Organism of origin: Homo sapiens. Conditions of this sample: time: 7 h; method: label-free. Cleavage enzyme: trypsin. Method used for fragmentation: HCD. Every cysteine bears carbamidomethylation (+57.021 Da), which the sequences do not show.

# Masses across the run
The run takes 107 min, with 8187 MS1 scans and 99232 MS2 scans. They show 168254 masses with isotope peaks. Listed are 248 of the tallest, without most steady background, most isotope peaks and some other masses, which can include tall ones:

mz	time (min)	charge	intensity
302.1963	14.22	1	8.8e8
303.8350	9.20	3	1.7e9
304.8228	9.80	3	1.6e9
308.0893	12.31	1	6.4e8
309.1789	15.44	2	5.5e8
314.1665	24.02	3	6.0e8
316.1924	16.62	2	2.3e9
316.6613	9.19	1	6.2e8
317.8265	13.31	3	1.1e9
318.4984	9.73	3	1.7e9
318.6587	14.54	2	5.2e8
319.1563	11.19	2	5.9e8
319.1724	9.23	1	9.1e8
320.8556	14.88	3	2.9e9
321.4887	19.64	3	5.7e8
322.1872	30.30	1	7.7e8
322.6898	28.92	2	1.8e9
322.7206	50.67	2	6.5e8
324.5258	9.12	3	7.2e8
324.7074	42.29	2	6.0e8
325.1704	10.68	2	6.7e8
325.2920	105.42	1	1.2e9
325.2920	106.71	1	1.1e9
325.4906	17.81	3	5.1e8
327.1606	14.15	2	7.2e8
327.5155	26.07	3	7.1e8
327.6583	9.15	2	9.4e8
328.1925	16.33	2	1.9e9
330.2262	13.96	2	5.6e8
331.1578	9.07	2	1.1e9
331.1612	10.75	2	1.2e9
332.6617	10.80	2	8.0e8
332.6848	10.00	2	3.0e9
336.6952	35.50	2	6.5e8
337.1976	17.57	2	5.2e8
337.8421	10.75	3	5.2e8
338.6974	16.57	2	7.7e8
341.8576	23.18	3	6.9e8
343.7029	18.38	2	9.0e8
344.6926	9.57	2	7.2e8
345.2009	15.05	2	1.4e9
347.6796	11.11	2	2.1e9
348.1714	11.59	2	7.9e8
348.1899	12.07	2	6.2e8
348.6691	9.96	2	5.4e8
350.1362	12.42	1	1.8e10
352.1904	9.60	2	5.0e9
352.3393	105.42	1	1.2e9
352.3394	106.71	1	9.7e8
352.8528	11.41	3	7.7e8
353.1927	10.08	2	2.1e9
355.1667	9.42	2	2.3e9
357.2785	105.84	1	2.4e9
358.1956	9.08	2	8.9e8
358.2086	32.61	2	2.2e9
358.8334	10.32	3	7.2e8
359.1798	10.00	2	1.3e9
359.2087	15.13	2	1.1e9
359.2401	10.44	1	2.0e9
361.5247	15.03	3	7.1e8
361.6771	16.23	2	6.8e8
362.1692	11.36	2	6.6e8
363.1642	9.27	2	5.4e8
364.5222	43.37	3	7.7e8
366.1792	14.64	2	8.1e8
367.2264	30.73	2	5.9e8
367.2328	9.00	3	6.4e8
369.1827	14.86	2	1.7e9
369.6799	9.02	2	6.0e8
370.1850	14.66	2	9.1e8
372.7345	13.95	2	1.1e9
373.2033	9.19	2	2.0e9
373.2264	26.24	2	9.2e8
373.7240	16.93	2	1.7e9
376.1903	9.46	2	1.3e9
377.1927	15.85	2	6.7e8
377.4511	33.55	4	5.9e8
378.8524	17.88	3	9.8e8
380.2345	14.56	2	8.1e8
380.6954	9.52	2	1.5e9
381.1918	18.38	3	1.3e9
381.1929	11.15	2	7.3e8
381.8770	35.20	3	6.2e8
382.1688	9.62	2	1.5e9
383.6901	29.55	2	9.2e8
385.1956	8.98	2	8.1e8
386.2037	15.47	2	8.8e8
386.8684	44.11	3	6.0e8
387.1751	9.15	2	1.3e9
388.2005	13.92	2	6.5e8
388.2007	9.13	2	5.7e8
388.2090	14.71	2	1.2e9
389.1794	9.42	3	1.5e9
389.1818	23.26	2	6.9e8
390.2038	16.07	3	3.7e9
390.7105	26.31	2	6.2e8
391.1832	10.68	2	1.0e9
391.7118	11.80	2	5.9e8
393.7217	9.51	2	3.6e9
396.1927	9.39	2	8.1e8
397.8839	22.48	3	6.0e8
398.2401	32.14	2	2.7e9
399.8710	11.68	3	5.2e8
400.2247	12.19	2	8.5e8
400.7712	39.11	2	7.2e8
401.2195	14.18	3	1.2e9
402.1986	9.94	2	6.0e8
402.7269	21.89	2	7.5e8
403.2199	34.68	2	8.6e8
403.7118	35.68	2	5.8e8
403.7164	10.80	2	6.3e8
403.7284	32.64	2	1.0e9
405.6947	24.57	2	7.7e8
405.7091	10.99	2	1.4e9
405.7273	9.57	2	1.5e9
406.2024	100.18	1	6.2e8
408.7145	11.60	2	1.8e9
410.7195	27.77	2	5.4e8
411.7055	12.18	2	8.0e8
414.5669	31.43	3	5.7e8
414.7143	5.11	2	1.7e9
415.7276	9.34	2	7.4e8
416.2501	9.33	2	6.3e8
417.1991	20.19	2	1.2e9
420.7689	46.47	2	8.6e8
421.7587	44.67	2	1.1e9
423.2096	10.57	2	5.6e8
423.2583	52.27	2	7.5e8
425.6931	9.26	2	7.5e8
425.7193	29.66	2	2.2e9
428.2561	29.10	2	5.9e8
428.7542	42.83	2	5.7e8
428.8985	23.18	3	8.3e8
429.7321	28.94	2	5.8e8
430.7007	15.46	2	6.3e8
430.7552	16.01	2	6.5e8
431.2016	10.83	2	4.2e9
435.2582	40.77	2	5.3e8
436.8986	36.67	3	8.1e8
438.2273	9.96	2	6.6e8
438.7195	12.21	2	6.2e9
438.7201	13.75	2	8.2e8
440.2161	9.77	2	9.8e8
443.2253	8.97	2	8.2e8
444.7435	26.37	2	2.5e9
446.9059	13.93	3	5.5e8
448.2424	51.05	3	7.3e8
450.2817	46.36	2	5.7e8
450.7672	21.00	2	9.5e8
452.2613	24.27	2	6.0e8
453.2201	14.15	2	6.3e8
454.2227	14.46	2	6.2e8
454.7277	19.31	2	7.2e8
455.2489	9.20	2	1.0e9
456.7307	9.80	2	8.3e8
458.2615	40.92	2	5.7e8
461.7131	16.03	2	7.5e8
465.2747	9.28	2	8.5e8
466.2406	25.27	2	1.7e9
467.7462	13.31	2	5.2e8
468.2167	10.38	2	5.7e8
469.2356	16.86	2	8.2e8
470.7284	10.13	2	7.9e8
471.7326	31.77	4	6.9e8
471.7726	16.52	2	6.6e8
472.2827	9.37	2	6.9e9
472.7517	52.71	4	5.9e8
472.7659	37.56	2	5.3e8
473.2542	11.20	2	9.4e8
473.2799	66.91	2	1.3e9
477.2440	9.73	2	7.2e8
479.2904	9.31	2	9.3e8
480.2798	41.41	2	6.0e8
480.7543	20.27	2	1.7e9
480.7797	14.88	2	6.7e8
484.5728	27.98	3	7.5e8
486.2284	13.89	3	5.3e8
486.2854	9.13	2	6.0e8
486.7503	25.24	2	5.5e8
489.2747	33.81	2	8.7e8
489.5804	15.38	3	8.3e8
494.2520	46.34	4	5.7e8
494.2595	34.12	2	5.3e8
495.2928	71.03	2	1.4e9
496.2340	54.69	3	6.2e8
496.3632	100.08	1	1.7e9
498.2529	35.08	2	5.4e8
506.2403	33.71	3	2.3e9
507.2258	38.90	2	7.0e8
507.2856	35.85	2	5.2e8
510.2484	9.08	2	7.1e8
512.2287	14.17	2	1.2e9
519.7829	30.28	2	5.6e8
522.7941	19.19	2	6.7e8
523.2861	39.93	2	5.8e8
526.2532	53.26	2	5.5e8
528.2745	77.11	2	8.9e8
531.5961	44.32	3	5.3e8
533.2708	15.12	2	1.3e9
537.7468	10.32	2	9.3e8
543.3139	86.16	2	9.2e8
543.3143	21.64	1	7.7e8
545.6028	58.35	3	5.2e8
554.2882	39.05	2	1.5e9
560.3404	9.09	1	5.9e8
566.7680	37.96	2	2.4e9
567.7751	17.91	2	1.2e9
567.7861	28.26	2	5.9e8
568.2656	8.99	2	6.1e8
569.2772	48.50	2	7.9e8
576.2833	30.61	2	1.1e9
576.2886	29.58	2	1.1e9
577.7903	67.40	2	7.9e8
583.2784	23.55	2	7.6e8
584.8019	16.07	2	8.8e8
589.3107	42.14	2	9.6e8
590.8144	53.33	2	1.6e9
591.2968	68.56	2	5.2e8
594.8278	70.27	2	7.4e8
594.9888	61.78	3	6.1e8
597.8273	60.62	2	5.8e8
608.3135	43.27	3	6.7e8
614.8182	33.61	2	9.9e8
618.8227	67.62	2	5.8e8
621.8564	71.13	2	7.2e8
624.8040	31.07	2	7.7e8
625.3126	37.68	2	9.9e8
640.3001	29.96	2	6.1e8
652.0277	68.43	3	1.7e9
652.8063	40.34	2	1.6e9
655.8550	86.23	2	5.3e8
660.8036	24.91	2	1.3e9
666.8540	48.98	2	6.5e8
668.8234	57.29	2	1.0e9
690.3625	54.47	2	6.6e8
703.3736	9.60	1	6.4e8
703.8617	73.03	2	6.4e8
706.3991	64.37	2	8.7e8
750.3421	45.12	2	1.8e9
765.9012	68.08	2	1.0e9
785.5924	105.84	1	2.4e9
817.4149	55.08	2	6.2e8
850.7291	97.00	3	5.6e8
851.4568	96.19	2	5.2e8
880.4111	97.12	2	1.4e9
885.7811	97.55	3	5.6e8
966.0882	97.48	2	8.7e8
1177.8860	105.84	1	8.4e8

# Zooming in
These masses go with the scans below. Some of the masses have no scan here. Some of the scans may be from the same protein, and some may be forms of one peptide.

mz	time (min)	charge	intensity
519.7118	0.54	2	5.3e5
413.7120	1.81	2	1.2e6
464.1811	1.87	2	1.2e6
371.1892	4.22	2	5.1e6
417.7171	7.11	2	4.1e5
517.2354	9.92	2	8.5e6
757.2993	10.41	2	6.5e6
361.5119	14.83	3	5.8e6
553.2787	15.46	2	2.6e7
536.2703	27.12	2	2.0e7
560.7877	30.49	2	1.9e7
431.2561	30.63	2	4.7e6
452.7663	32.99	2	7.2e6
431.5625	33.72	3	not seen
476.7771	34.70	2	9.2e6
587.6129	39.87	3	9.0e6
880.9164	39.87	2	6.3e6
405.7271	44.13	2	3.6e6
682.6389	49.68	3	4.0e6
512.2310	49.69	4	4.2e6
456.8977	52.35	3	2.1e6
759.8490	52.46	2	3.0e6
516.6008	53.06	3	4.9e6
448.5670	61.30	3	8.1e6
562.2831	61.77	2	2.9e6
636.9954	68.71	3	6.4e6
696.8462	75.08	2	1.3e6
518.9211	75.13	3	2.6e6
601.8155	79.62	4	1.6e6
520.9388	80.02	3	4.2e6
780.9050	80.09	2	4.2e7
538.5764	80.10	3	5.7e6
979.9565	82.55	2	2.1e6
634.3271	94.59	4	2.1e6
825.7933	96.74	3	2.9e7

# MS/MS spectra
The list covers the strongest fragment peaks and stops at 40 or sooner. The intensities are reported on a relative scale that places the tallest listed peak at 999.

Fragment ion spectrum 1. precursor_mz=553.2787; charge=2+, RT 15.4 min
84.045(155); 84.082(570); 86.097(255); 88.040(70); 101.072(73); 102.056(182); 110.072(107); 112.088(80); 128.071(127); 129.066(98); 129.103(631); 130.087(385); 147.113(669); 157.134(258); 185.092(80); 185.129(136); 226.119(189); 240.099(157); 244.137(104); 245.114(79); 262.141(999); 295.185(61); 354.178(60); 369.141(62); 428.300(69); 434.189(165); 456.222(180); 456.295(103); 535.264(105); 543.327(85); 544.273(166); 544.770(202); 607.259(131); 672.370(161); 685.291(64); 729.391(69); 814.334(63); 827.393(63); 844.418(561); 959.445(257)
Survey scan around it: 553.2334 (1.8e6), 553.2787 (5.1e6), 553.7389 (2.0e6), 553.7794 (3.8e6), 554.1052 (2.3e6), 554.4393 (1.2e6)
Matches:
  RVSISEGDDK [0.99]
Source protein: rRNA 2'-O-methyltransferase fibrillarin (FBL, P22087)
Identified fragments:
| m/z | ion |
|---|---|
| 84.045 | imm(E-H2O) |
| 84.082 | imm(K-NH3) |
| 86.097 | imm(L/I) |
| 88.040 | imm(D) |
| 102.056 | imm(E) |
| 112.088 | imm(R-NH3) |
| 129.103 | y1-H2O |
| 130.087 | y1-NH3 |
| 147.113 | y1 |
| 245.114 | y2-NH3 |
| 262.141 | y2 |
| 428.300 | a4 |
| 434.189 | y4 |
| 456.295 | b4 |
| 543.327 | b5 |
| 544.273 | precursor-H2O++ |
| 544.770 | precursor-NH3++ |
| 672.370 | b6 |
| 729.391 | b7 |
| 827.393 | b8-NH3 |
| 844.418 | b8 |
| 959.445 | b9 |

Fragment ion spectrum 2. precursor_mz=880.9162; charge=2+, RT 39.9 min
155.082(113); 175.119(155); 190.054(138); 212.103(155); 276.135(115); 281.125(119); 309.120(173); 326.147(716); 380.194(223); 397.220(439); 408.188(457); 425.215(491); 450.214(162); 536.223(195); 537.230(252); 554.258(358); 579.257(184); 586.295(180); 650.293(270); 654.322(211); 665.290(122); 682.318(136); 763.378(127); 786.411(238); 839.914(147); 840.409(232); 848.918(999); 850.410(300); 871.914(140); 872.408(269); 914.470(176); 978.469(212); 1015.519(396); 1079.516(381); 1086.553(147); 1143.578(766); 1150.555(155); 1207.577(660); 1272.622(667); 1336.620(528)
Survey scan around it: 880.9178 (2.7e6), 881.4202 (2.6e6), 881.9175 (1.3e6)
Matches:
  PGGNVEGATQSLAEQM[+15.9949]R [0.99]
Source protein: Sequestosome-1 (SQSTM1, Q13501)
Identified fragments:
| m/z | ion |
|---|---|
| 155.082 | b2 |
| 175.119 | y1 |
| 212.103 | b3 |
| 309.120 | b4-NH3 |
| 326.147 | b4 |
| 397.220 | a5 |
| 408.188 | b5-NH3 |
| 425.215 | b5 |
| 450.214 | y3 |
| 537.230 | b6-NH3 |
| 554.258 | b6 |
| 579.257 | y4 |
| 586.295 | y5-CH4SO |
| 650.293 | y5 |
| 654.322 | a8 |
| 665.290 | b8-NH3 |
| 682.318 | b8 |
| 763.378 | y6 |
| 786.411 | y7-CH4SO |
| 848.918 | precursor-CH4SO++ |
| 850.410 | y7 |
| 871.914 | precursor-H2O++ |
| 872.408 | precursor-NH3++ |
| 914.470 | y8-CH4SO |
| 978.469 | y8 |
| 1015.519 | y9-CH4SO |
| 1079.516 | y9 |
| 1086.553 | y10-CH4SO |
| 1143.578 | y11-CH4SO |
| 1150.555 | y10 |
| 1207.577 | y11 |
| 1272.622 | y12-CH4SO |
| 1336.620 | y12 |

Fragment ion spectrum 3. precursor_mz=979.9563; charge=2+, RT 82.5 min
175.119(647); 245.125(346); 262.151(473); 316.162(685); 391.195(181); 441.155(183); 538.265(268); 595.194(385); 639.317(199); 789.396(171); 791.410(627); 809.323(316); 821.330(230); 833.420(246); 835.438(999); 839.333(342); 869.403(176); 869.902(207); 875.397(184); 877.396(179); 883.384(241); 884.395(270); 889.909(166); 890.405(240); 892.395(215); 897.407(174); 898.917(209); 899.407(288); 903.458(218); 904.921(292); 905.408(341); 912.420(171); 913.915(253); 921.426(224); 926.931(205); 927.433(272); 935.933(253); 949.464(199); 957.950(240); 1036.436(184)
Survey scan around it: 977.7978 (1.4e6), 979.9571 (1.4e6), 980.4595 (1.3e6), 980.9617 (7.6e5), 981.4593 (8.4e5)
Matches: no reliable match

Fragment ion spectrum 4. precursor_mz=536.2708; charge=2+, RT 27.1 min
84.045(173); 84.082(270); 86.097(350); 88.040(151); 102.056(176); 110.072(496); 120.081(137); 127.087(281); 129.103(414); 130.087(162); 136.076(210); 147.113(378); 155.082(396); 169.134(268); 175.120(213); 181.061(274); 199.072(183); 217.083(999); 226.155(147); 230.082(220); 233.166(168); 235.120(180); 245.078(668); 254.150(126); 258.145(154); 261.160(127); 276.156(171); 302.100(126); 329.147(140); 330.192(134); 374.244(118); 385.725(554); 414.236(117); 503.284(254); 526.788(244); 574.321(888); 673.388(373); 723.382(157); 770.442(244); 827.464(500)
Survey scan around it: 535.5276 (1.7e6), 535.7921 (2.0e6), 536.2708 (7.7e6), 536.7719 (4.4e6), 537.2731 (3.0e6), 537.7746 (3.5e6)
Matches:
  DEGPVAEQVK [0.99]
Source protein: Ataxin-2-like protein (ATXN2L, Q8WWM7)
Identified fragments:
| m/z | ion |
|---|---|
| 84.045 | imm(E-H2O) |
| 84.082 | imm(K-NH3) |
| 88.040 | a1 |
| 102.056 | imm(E) |
| 127.087 | internal GP-CO |
| 129.103 | y1-H2O |
| 130.087 | y1-NH3 |
| 147.113 | y1 |
| 155.082 | internal GP |
| 217.083 | a2 |
| 245.078 | b2 |
| 254.150 | internal GPV |
| 302.100 | b3 |
| 329.147 | internal AEQ |
| 374.244 | y3 |
| 385.725 | y7++ |
| 414.236 | y8++ |
| 503.284 | y4 |
| 574.321 | y5 |
| 673.388 | y6 |
| 770.442 | y7 |
| 827.464 | y8 |

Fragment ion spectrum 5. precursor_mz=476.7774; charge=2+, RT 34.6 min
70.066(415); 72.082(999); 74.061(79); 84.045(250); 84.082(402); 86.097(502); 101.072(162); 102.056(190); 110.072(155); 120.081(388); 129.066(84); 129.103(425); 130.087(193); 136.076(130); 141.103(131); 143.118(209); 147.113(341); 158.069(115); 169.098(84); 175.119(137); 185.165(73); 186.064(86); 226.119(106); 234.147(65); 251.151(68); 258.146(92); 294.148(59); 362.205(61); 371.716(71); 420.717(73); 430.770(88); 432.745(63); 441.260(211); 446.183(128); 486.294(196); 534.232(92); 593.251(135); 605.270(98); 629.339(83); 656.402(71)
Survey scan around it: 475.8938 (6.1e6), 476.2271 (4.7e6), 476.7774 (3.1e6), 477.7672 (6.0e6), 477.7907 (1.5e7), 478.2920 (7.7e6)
Matches:
  APQAVPLEK [0.99]
Source protein: Mediator of DNA damage checkpoint protein 1 (MDC1, Q14676)
Identified fragments:
| m/z | ion |
|---|---|
| 70.066 | imm(P) |
| 72.082 | imm(V) |
| 84.045 | imm(E-H2O) |
| 84.082 | imm(K-NH3) |
| 86.097 | imm(L/I) |
| 101.072 | imm(Q) |
| 102.056 | imm(E) |
| 129.103 | y1-H2O |
| 130.087 | y1-NH3 |
| 141.103 | a2 |
| 147.113 | y1 |
| 169.098 | b2 |
| 226.119 | internal PQ |
| 258.146 | y2-H2O |
| 432.745 | y8-NH3++ |
| 441.260 | y8++ |
| 486.294 | y4 |
| 656.402 | y6 |

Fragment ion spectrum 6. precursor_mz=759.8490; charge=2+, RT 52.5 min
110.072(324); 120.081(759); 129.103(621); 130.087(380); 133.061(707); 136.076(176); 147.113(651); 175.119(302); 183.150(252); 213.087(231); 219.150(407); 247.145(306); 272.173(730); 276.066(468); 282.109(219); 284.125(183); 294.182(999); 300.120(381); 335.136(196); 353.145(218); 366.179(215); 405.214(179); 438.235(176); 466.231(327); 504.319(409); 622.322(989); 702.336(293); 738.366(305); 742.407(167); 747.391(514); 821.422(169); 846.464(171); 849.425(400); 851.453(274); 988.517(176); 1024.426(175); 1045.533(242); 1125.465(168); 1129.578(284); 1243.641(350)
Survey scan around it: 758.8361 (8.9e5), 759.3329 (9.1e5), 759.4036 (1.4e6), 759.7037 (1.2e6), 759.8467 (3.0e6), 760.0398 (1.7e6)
Matches:
  DCPTGHLTVDEFK [0.99]
Source protein: Hippocalcin-like protein 1 (HPCAL1, P37235)
Identified fragments:
| m/z | ion |
|---|---|
| 110.072 | imm(H) |
| 120.081 | imm(F) |
| 129.103 | y1-H2O |
| 130.087 | y1-NH3 |
| 147.113 | y1 |
| 276.066 | b2 |
| 294.182 | y2 |
| 405.214 | y3-H2O |
| 622.322 | y11++ |
| 702.336 | y12++ |
| 738.366 | y6 |
| 851.453 | y7 |
| 988.517 | y8 |
| 1045.533 | y9 |
| 1243.641 | y11 |

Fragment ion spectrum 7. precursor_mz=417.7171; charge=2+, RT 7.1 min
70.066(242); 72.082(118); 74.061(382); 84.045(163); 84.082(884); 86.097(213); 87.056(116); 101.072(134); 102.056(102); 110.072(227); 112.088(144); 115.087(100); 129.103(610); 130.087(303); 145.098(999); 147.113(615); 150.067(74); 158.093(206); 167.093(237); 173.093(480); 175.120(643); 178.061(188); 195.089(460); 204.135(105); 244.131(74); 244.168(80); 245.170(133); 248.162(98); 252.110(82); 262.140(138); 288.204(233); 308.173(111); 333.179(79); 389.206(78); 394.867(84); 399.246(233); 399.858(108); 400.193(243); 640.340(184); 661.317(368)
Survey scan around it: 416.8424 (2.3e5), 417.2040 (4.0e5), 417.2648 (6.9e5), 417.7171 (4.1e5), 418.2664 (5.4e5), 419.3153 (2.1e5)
Matches:
  GHGLHADK [0.90]
Source protein: Zinc finger protein Gfi-1 (GFI1, Q99684)
Identified fragments:
| m/z | ion |
|---|---|
| 84.082 | imm(K-NH3) |
| 86.097 | imm(L/I) |
| 110.072 | imm(H) |
| 129.103 | y1-H2O |
| 130.087 | y1-NH3 |
| 147.113 | y1 |
| 167.093 | a2 |
| 195.089 | b2 |
| 244.131 | y2-H2O |
| 252.110 | b3 |
| 262.140 | y2 |
| 308.173 | internal HGL |
| 333.179 | y3 |
| 389.206 | y7++ |
| 640.340 | y6 |

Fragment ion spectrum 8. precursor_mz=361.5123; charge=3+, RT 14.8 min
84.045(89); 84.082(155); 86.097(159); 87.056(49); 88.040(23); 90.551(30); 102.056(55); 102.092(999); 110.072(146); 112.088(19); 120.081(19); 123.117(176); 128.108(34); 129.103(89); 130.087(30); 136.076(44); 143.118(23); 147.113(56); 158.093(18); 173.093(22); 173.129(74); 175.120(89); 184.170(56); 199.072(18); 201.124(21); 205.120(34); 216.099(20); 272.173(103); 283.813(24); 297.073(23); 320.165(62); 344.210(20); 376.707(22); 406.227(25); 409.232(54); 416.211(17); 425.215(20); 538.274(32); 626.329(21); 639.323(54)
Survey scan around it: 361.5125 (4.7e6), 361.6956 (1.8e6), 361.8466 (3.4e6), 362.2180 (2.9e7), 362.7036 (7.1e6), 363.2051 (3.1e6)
Matches:
  NESLTEHPR [0.99]
Source protein: Protein SCAF11 (SCAF11, Q99590)
Identified fragments:
| m/z | ion |
|---|---|
| 84.045 | imm(E-H2O) |
| 86.097 | imm(L/I) |
| 87.056 | a1 |
| 102.056 | imm(E) |
| 110.072 | imm(H) |
| 112.088 | imm(R-NH3) |
| 158.093 | y1-NH3 |
| 175.120 | y1 |
| 205.120 | y3++ |
| 216.099 | a2 |
| 272.173 | y2 |
| 320.165 | y5++ |
| 376.707 | y6++ |
| 409.232 | y3 |
| 538.274 | y4 |
| 639.323 | y5 |

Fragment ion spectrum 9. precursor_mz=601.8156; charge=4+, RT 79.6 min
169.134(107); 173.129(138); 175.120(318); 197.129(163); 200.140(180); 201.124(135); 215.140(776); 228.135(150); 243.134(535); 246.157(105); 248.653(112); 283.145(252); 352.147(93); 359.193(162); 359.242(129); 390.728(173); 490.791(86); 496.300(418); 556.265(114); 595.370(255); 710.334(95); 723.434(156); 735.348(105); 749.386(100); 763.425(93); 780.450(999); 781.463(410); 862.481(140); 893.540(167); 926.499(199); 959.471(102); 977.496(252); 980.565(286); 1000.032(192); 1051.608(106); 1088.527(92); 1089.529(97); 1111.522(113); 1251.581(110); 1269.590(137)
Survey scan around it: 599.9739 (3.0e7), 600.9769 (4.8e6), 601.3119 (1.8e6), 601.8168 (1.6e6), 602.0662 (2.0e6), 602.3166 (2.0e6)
Matches:
  LEYFEERPFAAASIGQVHLAR [0.99]
Source protein: Atypical kinase COQ8A, mitochondrial (COQ8A, Q8NI60)
Identified fragments:
| m/z | ion |
|---|---|
| 173.129 | internal SI-CO |
| 175.120 | y1 |
| 200.140 | internal QV-CO |
| 201.124 | internal SI |
| 215.140 | a2 |
| 228.135 | internal QV |
| 243.134 | b2 |
| 246.157 | y2 |
| 248.653 | y4++ |
| 359.242 | y3 |
| 390.728 | y7++ |
| 490.791 | y9++ |
| 496.300 | y4 |
| 595.370 | y5 |
| 723.434 | y6 |
| 763.425 | y7-NH3 |
| 780.450 | y7 |
| 893.540 | y8 |
| 926.499 | y17++ |
| 980.565 | y9 |
| 1000.032 | y18++ |
| 1051.608 | y10 |

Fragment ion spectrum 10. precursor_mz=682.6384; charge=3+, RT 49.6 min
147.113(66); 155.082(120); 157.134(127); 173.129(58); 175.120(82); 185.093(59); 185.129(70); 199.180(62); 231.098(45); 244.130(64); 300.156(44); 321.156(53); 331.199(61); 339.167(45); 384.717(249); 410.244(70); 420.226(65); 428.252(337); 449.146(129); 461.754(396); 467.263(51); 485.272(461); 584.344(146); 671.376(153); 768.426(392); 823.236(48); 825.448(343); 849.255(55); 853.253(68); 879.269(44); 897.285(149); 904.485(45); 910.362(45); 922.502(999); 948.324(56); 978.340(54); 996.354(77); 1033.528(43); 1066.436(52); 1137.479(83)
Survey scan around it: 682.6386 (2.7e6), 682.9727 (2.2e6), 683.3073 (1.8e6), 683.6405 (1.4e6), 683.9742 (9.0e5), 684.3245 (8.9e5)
Matches:
  ALSGTSPDDVQPGPSVGPPSK plus an iron(III) ion in place of three protons (+52.911 Da), site not determined [0.90]
Source protein: Nitric oxide synthase-interacting protein (NOSIP, Q9Y314)
Identified fragments:
| m/z | ion |
|---|---|
| 147.113 | y1 |
| 155.082 | internal PG |
| 157.134 | a2 |
| 185.093 | internal SP |
| 185.129 | b2 |
| 244.130 | internal SVG |
| 331.199 | y3 |
| 339.167 | internal PGPS |
| 384.717 | y8++ |
| 410.244 | y4-H2O |
| 428.252 | y4 |
| 461.754 | y10++ |
| 467.263 | y5-H2O |
| 485.272 | y5 |
| 584.344 | y6 |
| 671.376 | y7 |
| 768.426 | y8 |
| 825.448 | y9 |
| 879.269 | b9-H2O |
| 897.285 | b9 |
| 904.485 | y10-H2O |
| 922.502 | y10 |
| 978.340 | b10-H2O |
| 996.354 | b10 |
| 1033.528 | y11-NH3 |

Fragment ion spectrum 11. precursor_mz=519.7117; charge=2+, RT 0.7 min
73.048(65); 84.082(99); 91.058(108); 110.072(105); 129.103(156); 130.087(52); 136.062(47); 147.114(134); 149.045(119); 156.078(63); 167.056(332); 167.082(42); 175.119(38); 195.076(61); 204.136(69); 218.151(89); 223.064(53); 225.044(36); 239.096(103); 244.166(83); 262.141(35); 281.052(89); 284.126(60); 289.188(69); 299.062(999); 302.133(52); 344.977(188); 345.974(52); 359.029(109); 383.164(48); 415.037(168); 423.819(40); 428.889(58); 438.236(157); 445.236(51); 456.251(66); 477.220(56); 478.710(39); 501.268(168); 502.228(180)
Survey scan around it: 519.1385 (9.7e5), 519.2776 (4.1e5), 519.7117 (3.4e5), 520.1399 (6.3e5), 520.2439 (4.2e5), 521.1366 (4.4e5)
Matches:
  QM[+15.9949]DTNNDGK [0.90]
Source protein: Hippocalcin-like protein 1 (HPCAL1, P37235) (or a close relative)
Identified fragments:
| m/z | ion |
|---|---|
| 84.082 | imm(K-NH3) |
| 129.103 | y1-H2O |
| 130.087 | y1-NH3 |
| 147.114 | y1 |
| 204.136 | y2 |
| 302.133 | y3-NH3 |

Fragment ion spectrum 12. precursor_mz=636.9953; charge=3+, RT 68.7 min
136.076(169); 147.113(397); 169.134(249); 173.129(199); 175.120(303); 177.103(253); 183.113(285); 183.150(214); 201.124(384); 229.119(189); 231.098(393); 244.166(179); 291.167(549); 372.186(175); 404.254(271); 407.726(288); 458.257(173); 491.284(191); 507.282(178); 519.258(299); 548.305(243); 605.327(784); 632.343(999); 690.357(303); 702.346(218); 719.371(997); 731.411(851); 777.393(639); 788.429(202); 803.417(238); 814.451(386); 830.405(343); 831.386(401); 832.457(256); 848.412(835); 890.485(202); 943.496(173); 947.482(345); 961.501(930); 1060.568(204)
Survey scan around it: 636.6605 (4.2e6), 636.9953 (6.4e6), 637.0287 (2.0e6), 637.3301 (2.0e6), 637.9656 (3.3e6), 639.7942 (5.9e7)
Matches: no peptide assigned

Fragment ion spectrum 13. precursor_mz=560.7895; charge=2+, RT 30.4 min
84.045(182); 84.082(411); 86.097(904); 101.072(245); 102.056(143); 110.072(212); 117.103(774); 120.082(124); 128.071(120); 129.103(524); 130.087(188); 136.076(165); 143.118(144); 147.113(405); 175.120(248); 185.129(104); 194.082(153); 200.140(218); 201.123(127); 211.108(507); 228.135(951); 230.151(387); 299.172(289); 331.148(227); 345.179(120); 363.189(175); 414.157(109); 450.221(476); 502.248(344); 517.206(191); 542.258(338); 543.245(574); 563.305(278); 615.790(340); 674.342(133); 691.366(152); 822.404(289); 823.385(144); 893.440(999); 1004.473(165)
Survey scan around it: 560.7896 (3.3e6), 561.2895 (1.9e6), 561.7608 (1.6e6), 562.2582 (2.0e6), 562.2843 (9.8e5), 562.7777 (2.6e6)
Matches:
  VQAMQISSEK [0.99]
Source protein: Protein CDV3 homolog (CDV3, Q9UKY7)
Identified fragments:
| m/z | ion |
|---|---|
| 84.045 | imm(E-H2O) |
| 84.082 | imm(K-NH3) |
| 86.097 | imm(L/I) |
| 101.072 | imm(Q) |
| 102.056 | imm(E) |
| 129.103 | y1-H2O |
| 130.087 | y1-NH3 |
| 147.113 | y1 |
| 200.140 | a2 |
| 201.123 | internal IS |
| 211.108 | b2-NH3 |
| 228.135 | b2 |
| 299.172 | b3 |
| 345.179 | y3-H2O |
| 363.189 | y3 |
| 450.221 | y4 |
| 502.248 | y9-H2O++ |
| 563.305 | y5 |
| 674.342 | y6-NH3 |
| 691.366 | y6 |
| 822.404 | y7 |
| 893.440 | y8 |
| 1004.473 | y9-NH3 |

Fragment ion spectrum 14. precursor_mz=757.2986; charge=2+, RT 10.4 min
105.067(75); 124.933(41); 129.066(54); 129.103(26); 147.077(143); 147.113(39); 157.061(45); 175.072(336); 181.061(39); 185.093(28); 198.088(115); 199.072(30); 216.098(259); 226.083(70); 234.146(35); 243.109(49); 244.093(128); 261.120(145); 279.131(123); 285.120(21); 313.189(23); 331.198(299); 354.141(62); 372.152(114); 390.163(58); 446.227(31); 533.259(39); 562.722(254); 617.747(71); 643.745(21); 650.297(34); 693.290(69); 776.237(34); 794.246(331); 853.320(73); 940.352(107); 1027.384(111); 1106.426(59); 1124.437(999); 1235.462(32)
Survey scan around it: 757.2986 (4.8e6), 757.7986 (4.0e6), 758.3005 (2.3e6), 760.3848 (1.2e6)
Matches:
  SSSQPSSCCSDPSK [0.99]
Source protein: Sequestosome-1 (SQSTM1, Q13501)
Identified fragments:
| m/z | ion |
|---|---|
| 129.103 | y1-H2O |
| 147.077 | a2 |
| 147.113 | y1 |
| 157.061 | b2-H2O |
| 175.072 | b2 |
| 185.093 | internal PS |
| 198.088 | internal SQ-H2O |
| 216.098 | internal SQ |
| 234.146 | y2 |
| 244.093 | b3-H2O |
| 313.189 | y3-H2O |
| 331.198 | y3 |
| 372.152 | b4-H2O |
| 390.163 | b4 |
| 446.227 | y4 |
| 533.259 | y5 |
| 562.722 | y10++ |
| 617.747 | y11-H2O++ |
| 693.290 | y6 |
| 853.320 | y7 |
| 940.352 | y8 |
| 1027.384 | y9 |
| 1106.426 | y10-H2O |
| 1124.437 | y10 |
| 1235.462 | y11-NH3 |

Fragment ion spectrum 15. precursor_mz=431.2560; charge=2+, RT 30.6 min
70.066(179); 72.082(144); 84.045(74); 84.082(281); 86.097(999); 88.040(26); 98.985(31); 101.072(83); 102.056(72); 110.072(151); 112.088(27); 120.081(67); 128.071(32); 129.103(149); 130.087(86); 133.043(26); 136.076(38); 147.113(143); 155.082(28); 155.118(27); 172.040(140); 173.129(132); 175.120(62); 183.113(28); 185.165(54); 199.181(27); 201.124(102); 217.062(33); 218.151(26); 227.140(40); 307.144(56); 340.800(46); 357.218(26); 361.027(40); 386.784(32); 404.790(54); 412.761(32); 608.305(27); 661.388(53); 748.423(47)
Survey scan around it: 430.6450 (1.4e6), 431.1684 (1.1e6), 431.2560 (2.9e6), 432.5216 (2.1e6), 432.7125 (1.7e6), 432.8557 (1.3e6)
Matches:
  LSSSIQVK [0.60]
  LSSNITVK [0.30]
Source protein: ELL-associated factor 1 (EAF1, Q96JC9), if the peptide is right
Identified fragments, assuming the first:
| m/z | ion |
|---|---|
| 72.082 | imm(V) |
| 84.045 | imm(Q-NH3) |
| 84.082 | imm(K-NH3) |
| 86.097 | imm(L/I) |
| 101.072 | imm(Q) |
| 129.103 | y1-H2O |
| 130.087 | y1-NH3 |
| 147.113 | y1 |
| 173.129 | a2 |
| 183.113 | b2-H2O |
| 201.124 | b2 |
| 357.218 | y3-NH3 |
| 661.388 | y6 |
| 748.423 | y7 |

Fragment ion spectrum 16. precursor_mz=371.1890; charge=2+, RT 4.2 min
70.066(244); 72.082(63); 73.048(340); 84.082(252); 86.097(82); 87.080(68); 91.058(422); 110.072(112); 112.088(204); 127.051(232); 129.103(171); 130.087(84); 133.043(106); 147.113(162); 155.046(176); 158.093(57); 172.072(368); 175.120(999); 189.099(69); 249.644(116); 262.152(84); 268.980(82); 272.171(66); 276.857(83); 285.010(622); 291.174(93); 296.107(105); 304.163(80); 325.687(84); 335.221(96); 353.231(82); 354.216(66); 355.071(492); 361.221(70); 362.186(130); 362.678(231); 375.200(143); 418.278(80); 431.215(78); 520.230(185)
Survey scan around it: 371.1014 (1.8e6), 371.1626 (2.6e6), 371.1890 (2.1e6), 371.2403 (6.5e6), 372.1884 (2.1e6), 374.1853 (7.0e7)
Matches: no peptide assigned

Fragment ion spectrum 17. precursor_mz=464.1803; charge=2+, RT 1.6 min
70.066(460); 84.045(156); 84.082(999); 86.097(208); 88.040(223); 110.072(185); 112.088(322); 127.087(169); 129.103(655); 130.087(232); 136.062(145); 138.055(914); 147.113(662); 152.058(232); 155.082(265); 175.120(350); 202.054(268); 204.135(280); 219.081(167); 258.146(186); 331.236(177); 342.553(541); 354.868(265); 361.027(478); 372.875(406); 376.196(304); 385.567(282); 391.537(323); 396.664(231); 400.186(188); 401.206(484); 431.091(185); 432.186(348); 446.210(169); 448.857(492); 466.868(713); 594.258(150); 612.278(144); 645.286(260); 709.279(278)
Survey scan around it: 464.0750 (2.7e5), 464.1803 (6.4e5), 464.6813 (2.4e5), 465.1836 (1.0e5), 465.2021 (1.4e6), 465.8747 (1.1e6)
Matches:
  AM[+15.9949]DEM[+15.9949]NGK [0.90]
Source protein: Heterogeneous nuclear ribonucleoprotein R (HNRNPR, O43390)
Identified fragments:
| m/z | ion |
|---|---|
| 84.045 | imm(E-H2O) |
| 84.082 | imm(K-NH3) |
| 88.040 | imm(D) |
| 129.103 | y1-H2O |
| 130.087 | y1-NH3 |
| 147.113 | y1 |
| 155.082 | b2-CH4SO |
| 204.135 | y2 |
| 219.081 | b2 |
| 432.186 | precursor-CH4SO++ |
| 594.258 | y5 |
| 645.286 | y6-CH4SO |
| 709.279 | y6 |

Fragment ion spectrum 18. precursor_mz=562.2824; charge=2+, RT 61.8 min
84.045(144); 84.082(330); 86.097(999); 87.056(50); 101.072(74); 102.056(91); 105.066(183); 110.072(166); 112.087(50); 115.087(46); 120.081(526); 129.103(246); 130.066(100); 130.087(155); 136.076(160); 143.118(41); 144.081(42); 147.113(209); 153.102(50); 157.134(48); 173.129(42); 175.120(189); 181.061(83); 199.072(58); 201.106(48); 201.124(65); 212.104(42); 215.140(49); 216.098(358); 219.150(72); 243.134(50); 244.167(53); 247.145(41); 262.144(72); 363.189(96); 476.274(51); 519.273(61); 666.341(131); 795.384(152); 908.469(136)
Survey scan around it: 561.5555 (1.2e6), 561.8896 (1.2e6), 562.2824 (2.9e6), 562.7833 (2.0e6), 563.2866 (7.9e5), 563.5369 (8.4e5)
Matches:
  SQIEFALCR [0.99]
Source protein: Endoplasmic reticulum aminopeptidase 1 (ERAP1, Q9NZ08)
Identified fragments:
| m/z | ion |
|---|---|
| 84.045 | imm(E-H2O) |
| 86.097 | imm(L/I) |
| 101.072 | imm(Q) |
| 102.056 | imm(E) |
| 112.087 | imm(R-NH3) |
| 120.081 | imm(F) |
| 175.120 | y1 |
| 199.072 | b2-NH3 |
| 215.140 | internal IE-CO |
| 216.098 | b2 |
| 243.134 | internal IE |
| 519.273 | y4 |
| 666.341 | y5 |
| 795.384 | y6 |
| 908.469 | y7 |

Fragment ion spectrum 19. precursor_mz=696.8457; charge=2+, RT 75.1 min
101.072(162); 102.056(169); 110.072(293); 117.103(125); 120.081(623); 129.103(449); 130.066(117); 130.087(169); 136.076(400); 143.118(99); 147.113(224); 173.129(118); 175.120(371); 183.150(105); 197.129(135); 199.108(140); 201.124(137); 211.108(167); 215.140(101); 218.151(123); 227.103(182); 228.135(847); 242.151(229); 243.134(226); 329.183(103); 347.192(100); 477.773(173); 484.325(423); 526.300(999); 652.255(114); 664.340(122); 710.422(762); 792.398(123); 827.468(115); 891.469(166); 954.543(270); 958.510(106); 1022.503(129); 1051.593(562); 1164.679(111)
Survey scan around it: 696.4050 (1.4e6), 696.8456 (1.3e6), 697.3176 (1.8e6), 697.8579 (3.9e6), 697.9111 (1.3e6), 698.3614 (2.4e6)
Matches:
  GALEMVQM[+15.9949]AVEAK [0.99]
Source protein: Trafficking protein particle complex subunit 3 (TRAPPC3, O43617)
Identified fragments:
| m/z | ion |
|---|---|
| 101.072 | a2 |
| 102.056 | imm(E) |
| 129.103 | y1-H2O |
| 130.087 | y1-NH3 |
| 147.113 | y1 |
| 201.124 | y2-NH3 |
| 218.151 | y2 |
| 242.151 | b3 |
| 329.183 | y3-H2O |
| 347.192 | y3 |
| 664.340 | y6 |
| 792.398 | y7 |
| 827.468 | y8-CH4SO |
| 891.469 | y8 |
| 958.510 | y9-CH4SO |
| 1022.503 | y9 |

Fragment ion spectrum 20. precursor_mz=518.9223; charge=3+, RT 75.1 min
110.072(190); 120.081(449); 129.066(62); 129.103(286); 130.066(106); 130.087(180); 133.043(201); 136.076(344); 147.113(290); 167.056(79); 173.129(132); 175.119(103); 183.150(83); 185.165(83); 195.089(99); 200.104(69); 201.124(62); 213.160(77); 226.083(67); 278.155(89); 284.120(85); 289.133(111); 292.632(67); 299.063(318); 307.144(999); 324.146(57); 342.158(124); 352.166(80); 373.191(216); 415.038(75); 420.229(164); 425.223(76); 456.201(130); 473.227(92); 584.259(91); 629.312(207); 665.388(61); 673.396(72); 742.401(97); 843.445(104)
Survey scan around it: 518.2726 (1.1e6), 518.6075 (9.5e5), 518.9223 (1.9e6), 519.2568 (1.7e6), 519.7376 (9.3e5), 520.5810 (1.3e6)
Matches:
  HGFNQQTLGFFMK [0.99]
Source protein: CAAX prenyl protease 1 homolog (ZMPSTE24, O75844)
Identified fragments:
| m/z | ion |
|---|---|
| 110.072 | imm(H) |
| 120.081 | imm(F) |
| 129.103 | y1-H2O |
| 130.087 | y1-NH3 |
| 147.113 | y1 |
| 195.089 | b2 |
| 278.155 | y2 |
| 284.120 | b5-NH3++ |
| 292.632 | b5++ |
| 324.146 | b3-H2O |
| 342.158 | b3 |
| 352.166 | internal GFF |
| 425.223 | y3 |
| 456.201 | b4 |
| 584.259 | b5 |
| 629.312 | y5 |
| 742.401 | y6 |
| 843.445 | y7 |

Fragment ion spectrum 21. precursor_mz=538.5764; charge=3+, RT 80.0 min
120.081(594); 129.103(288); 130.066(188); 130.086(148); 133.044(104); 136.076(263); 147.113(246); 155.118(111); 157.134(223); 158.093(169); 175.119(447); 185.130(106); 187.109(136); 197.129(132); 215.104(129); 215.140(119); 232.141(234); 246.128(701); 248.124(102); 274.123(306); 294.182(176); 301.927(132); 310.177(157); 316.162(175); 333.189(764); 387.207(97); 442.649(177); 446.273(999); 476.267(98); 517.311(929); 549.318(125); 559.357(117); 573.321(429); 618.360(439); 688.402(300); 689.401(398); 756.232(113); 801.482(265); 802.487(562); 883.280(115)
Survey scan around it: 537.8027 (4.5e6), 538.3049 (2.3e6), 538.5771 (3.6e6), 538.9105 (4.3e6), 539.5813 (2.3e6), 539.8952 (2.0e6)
Matches:
  VDFPQDQLTALTGR with an iron(III) ion in place of three protons (+52.911 Da) (unlocalised) [0.90]
Source protein: Malate dehydrogenase, mitochondrial (MDH2, P40926)
Identified fragments:
| m/z | ion |
|---|---|
| 120.081 | imm(F) |
| 157.134 | internal AL-CO |
| 158.093 | y1-NH3 |
| 175.119 | y1 |
| 185.130 | internal AL |
| 187.109 | a2 |
| 197.129 | internal LT-H2O |
| 215.104 | b2 |
| 215.140 | internal LT |
| 232.141 | y2 |
| 316.162 | y3-NH3 |
| 333.189 | y3 |
| 446.273 | y4 |
| 517.311 | y5 |
| 618.360 | y6 |
| 883.280 | b7 |

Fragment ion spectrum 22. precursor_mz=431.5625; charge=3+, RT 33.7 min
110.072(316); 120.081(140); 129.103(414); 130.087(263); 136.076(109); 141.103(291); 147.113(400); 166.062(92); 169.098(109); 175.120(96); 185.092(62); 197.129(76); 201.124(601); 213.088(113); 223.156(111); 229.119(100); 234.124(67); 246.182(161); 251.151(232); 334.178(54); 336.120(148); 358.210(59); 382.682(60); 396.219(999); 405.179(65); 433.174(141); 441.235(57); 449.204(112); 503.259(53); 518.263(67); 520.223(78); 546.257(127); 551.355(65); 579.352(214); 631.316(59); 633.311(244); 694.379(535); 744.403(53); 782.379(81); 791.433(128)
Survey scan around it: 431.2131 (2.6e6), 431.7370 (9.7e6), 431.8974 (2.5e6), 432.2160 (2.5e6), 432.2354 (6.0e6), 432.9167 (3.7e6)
Matches:
  LHIFSGAHGPEK [0.90]
Source protein: Mediator of DNA damage checkpoint protein 1 (MDC1, Q14676)
Identified fragments:
| m/z | ion |
|---|---|
| 110.072 | imm(H) |
| 120.081 | imm(F) |
| 129.103 | y1-H2O |
| 130.087 | y1-NH3 |
| 147.113 | y1 |
| 223.156 | a2 |
| 251.151 | b2 |
| 382.682 | y8-H2O++ |
| 782.379 | y8 |

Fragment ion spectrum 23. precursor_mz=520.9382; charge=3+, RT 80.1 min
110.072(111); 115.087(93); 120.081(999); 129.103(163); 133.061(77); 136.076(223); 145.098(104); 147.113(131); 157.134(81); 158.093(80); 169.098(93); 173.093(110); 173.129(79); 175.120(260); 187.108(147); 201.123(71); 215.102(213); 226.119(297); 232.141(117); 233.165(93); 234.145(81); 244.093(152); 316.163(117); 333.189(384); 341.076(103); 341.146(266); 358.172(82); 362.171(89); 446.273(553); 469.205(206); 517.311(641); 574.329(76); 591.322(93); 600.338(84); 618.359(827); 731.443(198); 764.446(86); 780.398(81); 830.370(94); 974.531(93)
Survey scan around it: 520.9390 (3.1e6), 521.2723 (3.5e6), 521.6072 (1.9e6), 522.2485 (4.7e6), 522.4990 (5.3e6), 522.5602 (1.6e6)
Relative to scan 21, the neutral mass is about 52.91 Da lighter. The peaks in common include that scan's b2, y1, y2, y3, y4, y5 and y6. Shifted by that mass: that scan's b7 to 830.370.
Matches:
  VDFPQDQLTALTGR [0.99]
Source protein: Malate dehydrogenase, mitochondrial (MDH2, P40926)
Identified fragments:
| m/z | ion |
|---|---|
| 120.081 | imm(F) |
| 145.098 | internal TA-CO |
| 158.093 | y1-NH3 |
| 173.093 | internal TA |
| 175.120 | y1 |
| 187.108 | a2 |
| 215.102 | b2 |
| 226.119 | internal PQ |
| 232.141 | y2 |
| 244.093 | internal QD |
| 316.163 | y3-NH3 |
| 333.189 | y3 |
| 341.146 | internal PQD |
| 362.171 | b3 |
| 446.273 | y4 |
| 469.205 | internal PQDQ |
| 517.311 | y5 |
| 591.322 | y11-H2O++ |
| 618.359 | y6 |
| 731.443 | y7 |
| 830.370 | b7 |
| 974.531 | y9 |

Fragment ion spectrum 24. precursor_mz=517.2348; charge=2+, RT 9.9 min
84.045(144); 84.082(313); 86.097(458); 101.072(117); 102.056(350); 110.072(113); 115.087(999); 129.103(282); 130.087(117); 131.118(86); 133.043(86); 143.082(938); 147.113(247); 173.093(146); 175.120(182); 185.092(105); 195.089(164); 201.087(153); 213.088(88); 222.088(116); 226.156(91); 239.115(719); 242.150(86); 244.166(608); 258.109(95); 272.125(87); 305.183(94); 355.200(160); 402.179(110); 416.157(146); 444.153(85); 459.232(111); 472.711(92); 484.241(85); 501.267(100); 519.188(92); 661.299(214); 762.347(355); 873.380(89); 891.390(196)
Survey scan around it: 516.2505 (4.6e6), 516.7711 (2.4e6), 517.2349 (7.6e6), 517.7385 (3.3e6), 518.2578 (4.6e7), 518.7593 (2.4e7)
Matches:
  AAETCQEPK [0.99]
Source protein: NADH dehydrogenase [ubiquinone] 1 alpha subcomplex assembly factor 4 (NDUFAF4, Q9P032)
Identified fragments:
| m/z | ion |
|---|---|
| 84.045 | imm(E-H2O) |
| 84.082 | imm(K-NH3) |
| 101.072 | imm(Q) |
| 102.056 | imm(E) |
| 115.087 | a2 |
| 129.103 | y1-H2O |
| 130.087 | y1-NH3 |
| 133.043 | imm(C(cam)) |
| 143.082 | b2 |
| 147.113 | y1 |
| 173.093 | internal AE-CO |
| 201.087 | internal AE |
| 226.156 | y2-H2O |
| 244.166 | y2 |
| 258.109 | internal QE |
| 272.125 | b3 |
| 355.200 | y3-H2O |
| 472.711 | y8-H2O++ |
| 484.241 | y4-NH3 |
| 501.267 | y4 |
| 519.188 | internal ETCQ |
| 661.299 | y5 |
| 762.347 | y6 |
| 873.380 | y7-H2O |
| 891.390 | y7 |

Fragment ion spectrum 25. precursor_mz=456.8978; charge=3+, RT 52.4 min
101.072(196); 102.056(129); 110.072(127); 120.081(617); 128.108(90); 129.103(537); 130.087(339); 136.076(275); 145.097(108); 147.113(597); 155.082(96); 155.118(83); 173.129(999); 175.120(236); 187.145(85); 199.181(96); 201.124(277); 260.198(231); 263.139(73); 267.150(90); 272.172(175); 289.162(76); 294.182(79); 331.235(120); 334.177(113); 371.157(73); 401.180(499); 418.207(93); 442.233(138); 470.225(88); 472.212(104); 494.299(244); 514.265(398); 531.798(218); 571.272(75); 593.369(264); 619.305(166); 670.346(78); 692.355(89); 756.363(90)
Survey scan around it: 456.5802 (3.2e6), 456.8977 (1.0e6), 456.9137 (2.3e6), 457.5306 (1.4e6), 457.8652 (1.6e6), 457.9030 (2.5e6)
Matches:
  REDIVDTM[+15.9949]VFK [0.98]
Source protein: Ataxin-2-like protein (ATXN2L, Q8WWM7)
Identified fragments:
| m/z | ion |
|---|---|
| 102.056 | imm(E) |
| 120.081 | imm(F) |
| 129.103 | y1-H2O |
| 130.087 | y1-NH3 |
| 147.113 | y1 |
| 294.182 | y2 |
| 401.180 | b3 |
| 514.265 | b4 |
| 756.363 | y6 |

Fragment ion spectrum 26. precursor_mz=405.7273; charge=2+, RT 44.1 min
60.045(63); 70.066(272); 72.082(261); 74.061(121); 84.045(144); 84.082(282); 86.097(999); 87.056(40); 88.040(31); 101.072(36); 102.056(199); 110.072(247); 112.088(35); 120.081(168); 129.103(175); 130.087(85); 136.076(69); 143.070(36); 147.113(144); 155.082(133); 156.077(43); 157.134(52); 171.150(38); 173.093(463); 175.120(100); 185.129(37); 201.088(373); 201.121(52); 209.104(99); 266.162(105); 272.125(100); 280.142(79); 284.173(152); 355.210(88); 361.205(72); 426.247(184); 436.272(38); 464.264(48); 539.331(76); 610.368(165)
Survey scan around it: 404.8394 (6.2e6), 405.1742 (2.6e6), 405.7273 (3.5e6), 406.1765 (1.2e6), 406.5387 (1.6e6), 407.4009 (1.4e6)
Matches:
  AEAVGVHK [0.90]
Source protein: Protein ELFN1 (ELFN1, P0C7U0)
Identified fragments:
| m/z | ion |
|---|---|
| 72.082 | imm(V) |
| 84.045 | imm(E-H2O) |
| 84.082 | imm(K-NH3) |
| 102.056 | imm(E) |
| 110.072 | imm(H) |
| 129.103 | y1-H2O |
| 130.087 | y1-NH3 |
| 147.113 | y1 |
| 173.093 | a2 |
| 201.088 | b2 |
| 266.162 | y2-H2O |
| 272.125 | b3 |
| 284.173 | y2 |
| 361.205 | y7-H2O++ |
| 539.331 | y5 |
| 610.368 | y6 |

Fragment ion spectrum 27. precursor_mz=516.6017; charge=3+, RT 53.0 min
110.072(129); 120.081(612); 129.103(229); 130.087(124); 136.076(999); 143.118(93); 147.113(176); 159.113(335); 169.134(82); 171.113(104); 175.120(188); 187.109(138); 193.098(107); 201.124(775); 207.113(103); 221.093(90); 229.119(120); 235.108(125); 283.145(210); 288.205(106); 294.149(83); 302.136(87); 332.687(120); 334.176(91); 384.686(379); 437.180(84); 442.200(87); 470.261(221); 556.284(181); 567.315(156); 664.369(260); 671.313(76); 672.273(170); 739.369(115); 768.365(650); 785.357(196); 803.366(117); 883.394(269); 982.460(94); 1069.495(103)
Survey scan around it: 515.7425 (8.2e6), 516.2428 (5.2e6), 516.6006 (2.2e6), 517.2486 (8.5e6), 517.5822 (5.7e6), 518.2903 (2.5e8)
Matches:
  HSQN[+0.9840]GFIVPPPPEK [0.85]
  HSQ[+0.9840]NGFIVPPPPEK [0.05]
Source protein: Sorting nexin-1 (SNX1, Q13596)
Identified fragments, assuming the first:
| m/z | ion |
|---|---|
| 110.072 | imm(H) |
| 120.081 | imm(F) |
| 129.103 | y1-H2O |
| 130.087 | y1-NH3 |
| 147.113 | y1 |
| 187.109 | y3++ |
| 332.687 | y6++ |
| 470.261 | y4 |
| 567.315 | y5 |
| 664.369 | y6 |
| 672.273 | b6 |
| 785.357 | b7 |

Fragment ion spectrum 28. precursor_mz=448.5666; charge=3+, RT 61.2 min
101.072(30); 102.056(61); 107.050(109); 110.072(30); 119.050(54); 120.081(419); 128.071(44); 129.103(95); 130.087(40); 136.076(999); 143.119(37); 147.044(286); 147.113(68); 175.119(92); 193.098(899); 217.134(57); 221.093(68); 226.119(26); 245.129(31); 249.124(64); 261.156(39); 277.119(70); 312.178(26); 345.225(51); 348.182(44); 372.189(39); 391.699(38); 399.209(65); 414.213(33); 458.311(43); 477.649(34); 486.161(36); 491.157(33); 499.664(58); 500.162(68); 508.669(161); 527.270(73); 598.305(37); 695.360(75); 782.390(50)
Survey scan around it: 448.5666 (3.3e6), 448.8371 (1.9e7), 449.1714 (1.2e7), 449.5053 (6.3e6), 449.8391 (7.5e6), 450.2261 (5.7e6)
Matches:
  FPFGISPAQSHR [0.99]
Source protein: AT-rich interactive domain-containing protein 1A (ARID1A, O14497)
Identified fragments:
| m/z | ion |
|---|---|
| 101.072 | imm(Q) |
| 110.072 | imm(H) |
| 120.081 | imm(F) |
| 175.119 | y1 |
| 217.134 | a2 |
| 245.129 | b2 |
| 312.178 | y2 |
| 348.182 | y6++ |
| 391.699 | y7++ |
| 399.209 | y3 |
| 527.270 | y4 |
| 598.305 | y5 |
| 695.360 | y6 |
| 782.390 | y7 |

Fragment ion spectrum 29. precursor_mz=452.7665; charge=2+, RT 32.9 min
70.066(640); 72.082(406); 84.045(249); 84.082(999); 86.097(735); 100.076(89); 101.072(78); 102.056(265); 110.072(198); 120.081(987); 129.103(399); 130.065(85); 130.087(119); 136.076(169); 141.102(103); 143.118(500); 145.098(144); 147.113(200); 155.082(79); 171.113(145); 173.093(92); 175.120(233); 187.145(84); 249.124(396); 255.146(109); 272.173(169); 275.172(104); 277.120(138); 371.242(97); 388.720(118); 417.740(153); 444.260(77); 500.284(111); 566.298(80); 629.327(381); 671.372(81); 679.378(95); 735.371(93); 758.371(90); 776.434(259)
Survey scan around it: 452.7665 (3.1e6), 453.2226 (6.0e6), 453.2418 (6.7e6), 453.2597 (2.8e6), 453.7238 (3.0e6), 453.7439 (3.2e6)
Matches:
  KPLDLYR [0.75]
  something unlisted [0.25]
Source protein: AT-rich interactive domain-containing protein 1A (ARID1A, O14497), if the peptide is right
Identified fragments:
| m/z | ion |
|---|---|
| 70.066 | imm(P) |
| 84.082 | imm(K-NH3) |
| 86.097 | imm(L/I) |
| 136.076 | imm(Y) |
| 175.120 | y1 |
| 275.172 | b5-H2O++ |
| 388.720 | y6++ |
| 444.260 | precursor-NH3++ |
| 566.298 | y4 |
| 679.378 | y5 |
| 776.434 | y6 |
Likely interfering peptide: FEEEVPR, charge 2, m/z 453.22; its peaks: y2 272.173, b2 277.120, y3 371.242, y4 500.284, y5 629.327, y6 758.371

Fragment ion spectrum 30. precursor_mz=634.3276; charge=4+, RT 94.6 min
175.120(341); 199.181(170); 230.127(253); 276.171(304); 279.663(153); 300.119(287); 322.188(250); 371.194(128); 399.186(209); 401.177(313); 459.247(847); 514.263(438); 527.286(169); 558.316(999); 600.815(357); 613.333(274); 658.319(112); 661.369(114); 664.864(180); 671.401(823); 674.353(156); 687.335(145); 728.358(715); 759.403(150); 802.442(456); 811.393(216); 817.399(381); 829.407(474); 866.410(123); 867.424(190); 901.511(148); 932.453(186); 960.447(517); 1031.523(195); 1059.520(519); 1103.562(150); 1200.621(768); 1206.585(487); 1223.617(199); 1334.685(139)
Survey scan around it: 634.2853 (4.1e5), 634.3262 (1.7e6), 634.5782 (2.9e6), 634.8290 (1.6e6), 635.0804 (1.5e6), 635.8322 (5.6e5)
Matches:
  REDIVDTMVFKPSDVMLVHFR [0.99]
Source protein: Ataxin-2-like protein (ATXN2L, Q8WWM7)
Identified fragments:
| m/z | ion |
|---|---|
| 175.120 | y1 |
| 230.127 | y3++ |
| 276.171 | internal FK |
| 279.663 | y4++ |
| 300.119 | internal PSD |
| 322.188 | y2 |
| 399.186 | internal PSDV |
| 401.177 | b3 |
| 459.247 | y3 |
| 514.263 | b4 |
| 558.316 | y4 |
| 600.815 | y10++ |
| 613.333 | b5 |
| 664.864 | y11++ |
| 671.401 | y5 |
| 674.353 | y17+++ |
| 728.358 | b6 |
| 802.442 | y6 |
| 811.393 | b7-H2O |
| 817.399 | b14++ |
| 829.407 | b7 |
| 901.511 | y7 |
| 932.453 | b16++ |
| 960.447 | b8 |
| 1031.523 | a9 |
| 1059.520 | b9 |
| 1103.562 | y9 |
| 1200.621 | y10 |
| 1206.585 | b10 |
| 1334.685 | b11 |

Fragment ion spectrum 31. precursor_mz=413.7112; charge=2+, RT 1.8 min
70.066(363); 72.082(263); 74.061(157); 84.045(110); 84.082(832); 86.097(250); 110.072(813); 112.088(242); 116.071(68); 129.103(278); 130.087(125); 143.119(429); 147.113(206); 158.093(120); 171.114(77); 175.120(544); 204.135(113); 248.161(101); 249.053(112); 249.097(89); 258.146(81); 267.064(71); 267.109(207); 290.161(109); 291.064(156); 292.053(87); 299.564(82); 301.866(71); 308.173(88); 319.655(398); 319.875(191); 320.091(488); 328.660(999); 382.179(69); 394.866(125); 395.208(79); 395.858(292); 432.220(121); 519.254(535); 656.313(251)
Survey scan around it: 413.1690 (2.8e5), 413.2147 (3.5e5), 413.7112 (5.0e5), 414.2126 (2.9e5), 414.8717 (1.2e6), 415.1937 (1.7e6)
Matches:
  AVHSQER [0.95]
Source protein: Zinc finger protein Gfi-1 (GFI1, Q99684)
Identified fragments:
| m/z | ion |
|---|---|
| 72.082 | imm(V) |
| 84.045 | imm(E-H2O) |
| 110.072 | imm(H) |
| 112.088 | imm(R-NH3) |
| 143.119 | a2 |
| 158.093 | y1-NH3 |
| 171.114 | b2 |
| 175.120 | y1 |
| 290.161 | b3-H2O |
| 308.173 | b3 |
| 319.655 | y5-H2O++ |
| 328.660 | y5++ |
| 395.208 | b4 |
| 432.220 | y3 |
| 519.254 | y4 |
| 656.313 | y5 |

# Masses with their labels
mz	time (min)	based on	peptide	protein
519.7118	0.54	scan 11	QM[+15.9949]DTNNDGK	HPCAL1 (or a close relative)
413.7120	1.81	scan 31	AVHSQER	GFI1
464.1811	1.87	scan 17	AM[+15.9949]DEM[+15.9949]NGK	HNRNPR
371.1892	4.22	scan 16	unknown	-
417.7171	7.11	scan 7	GHGLHADK	GFI1
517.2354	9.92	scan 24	AAETCQEPK	NDUFAF4
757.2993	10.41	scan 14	SSSQPSSCCSDPSK	SQSTM1
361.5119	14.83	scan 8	NESLTEHPR	SCAF11
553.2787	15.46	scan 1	RVSISEGDDK	FBL
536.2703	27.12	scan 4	DEGPVAEQVK	ATXN2L
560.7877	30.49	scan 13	VQAMQISSEK	CDV3
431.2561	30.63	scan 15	LSSSIQVK (uncertain)	EAF1, if the peptide is right
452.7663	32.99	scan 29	KPLDLYR (uncertain)	ARID1A, if the peptide is right
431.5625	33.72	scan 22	LHIFSGAHGPEK	MDC1
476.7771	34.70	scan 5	APQAVPLEK	MDC1
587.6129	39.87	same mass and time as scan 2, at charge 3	PGGNVEGATQSLAEQM[+15.9949]R	SQSTM1
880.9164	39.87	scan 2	PGGNVEGATQSLAEQM[+15.9949]R	SQSTM1
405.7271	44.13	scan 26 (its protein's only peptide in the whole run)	AEAVGVHK	ELFN1 (rests on one peptide)
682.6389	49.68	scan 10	ALSGTSPDDVQPGPSVGPPSK + an iron(III) ion in place of three protons (+52.911 Da) (site open)	NOSIP
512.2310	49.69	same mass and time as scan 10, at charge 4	ALSGTSPDDVQPGPSVGPPSK with an iron(III) ion in place of three protons (+52.911 Da); the site is not settled	NOSIP
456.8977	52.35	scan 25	REDIVDTM[+15.9949]VFK	ATXN2L
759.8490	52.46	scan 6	DCPTGHLTVDEFK	HPCAL1
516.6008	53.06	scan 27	HSQN[+0.9840]GFIVPPPPEK (site uncertain)	SNX1
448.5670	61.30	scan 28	FPFGISPAQSHR	ARID1A
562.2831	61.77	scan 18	SQIEFALCR	ERAP1
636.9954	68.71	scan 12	unknown	-
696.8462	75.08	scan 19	GALEMVQM[+15.9949]AVEAK	TRAPPC3
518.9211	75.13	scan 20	HGFNQQTLGFFMK	ZMPSTE24
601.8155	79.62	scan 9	LEYFEERPFAAASIGQVHLAR	COQ8A
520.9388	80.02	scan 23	VDFPQDQLTALTGR	MDH2
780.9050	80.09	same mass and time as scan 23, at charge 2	VDFPQDQLTALTGR	MDH2
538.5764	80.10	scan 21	VDFPQDQLTALTGR plus an iron(III) ion in place of three protons (+52.911 Da), site not determined	MDH2
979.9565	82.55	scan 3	unknown	-
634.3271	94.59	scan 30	REDIVDTMVFKPSDVMLVHFR	ATXN2L
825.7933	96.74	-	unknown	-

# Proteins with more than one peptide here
- Scans 2 and 14: 2 peptides of Sequestosome-1 (SQSTM1, Q13501). These scans cover residues 282-312 of its 440 residues.
- Scans 4, 25 and 30: 3 peptides of Ataxin-2-like protein (ATXN2L, Q8WWM7). These scans cover residues 176-196 and 646-655 of its 1075 residues.
- Scans 5 and 22: 2 peptides of Mediator of DNA damage checkpoint protein 1 (MDC1, Q14676). These scans cover residues 34-45 and 385-393 of its 2089 residues.
- Scans 6 and 11: 2 peptides of Hippocalcin-like protein 1 (HPCAL1, P37235). These scans cover residues 37-49 and 155-163 of its 193 residues. 1 of the peptides could also come from a close relative.
- Scans 7 and 31: 2 peptides of Zinc finger protein Gfi-1 (GFI1, Q99684). These scans cover residues 226-233 and 304-310 of its 422 residues.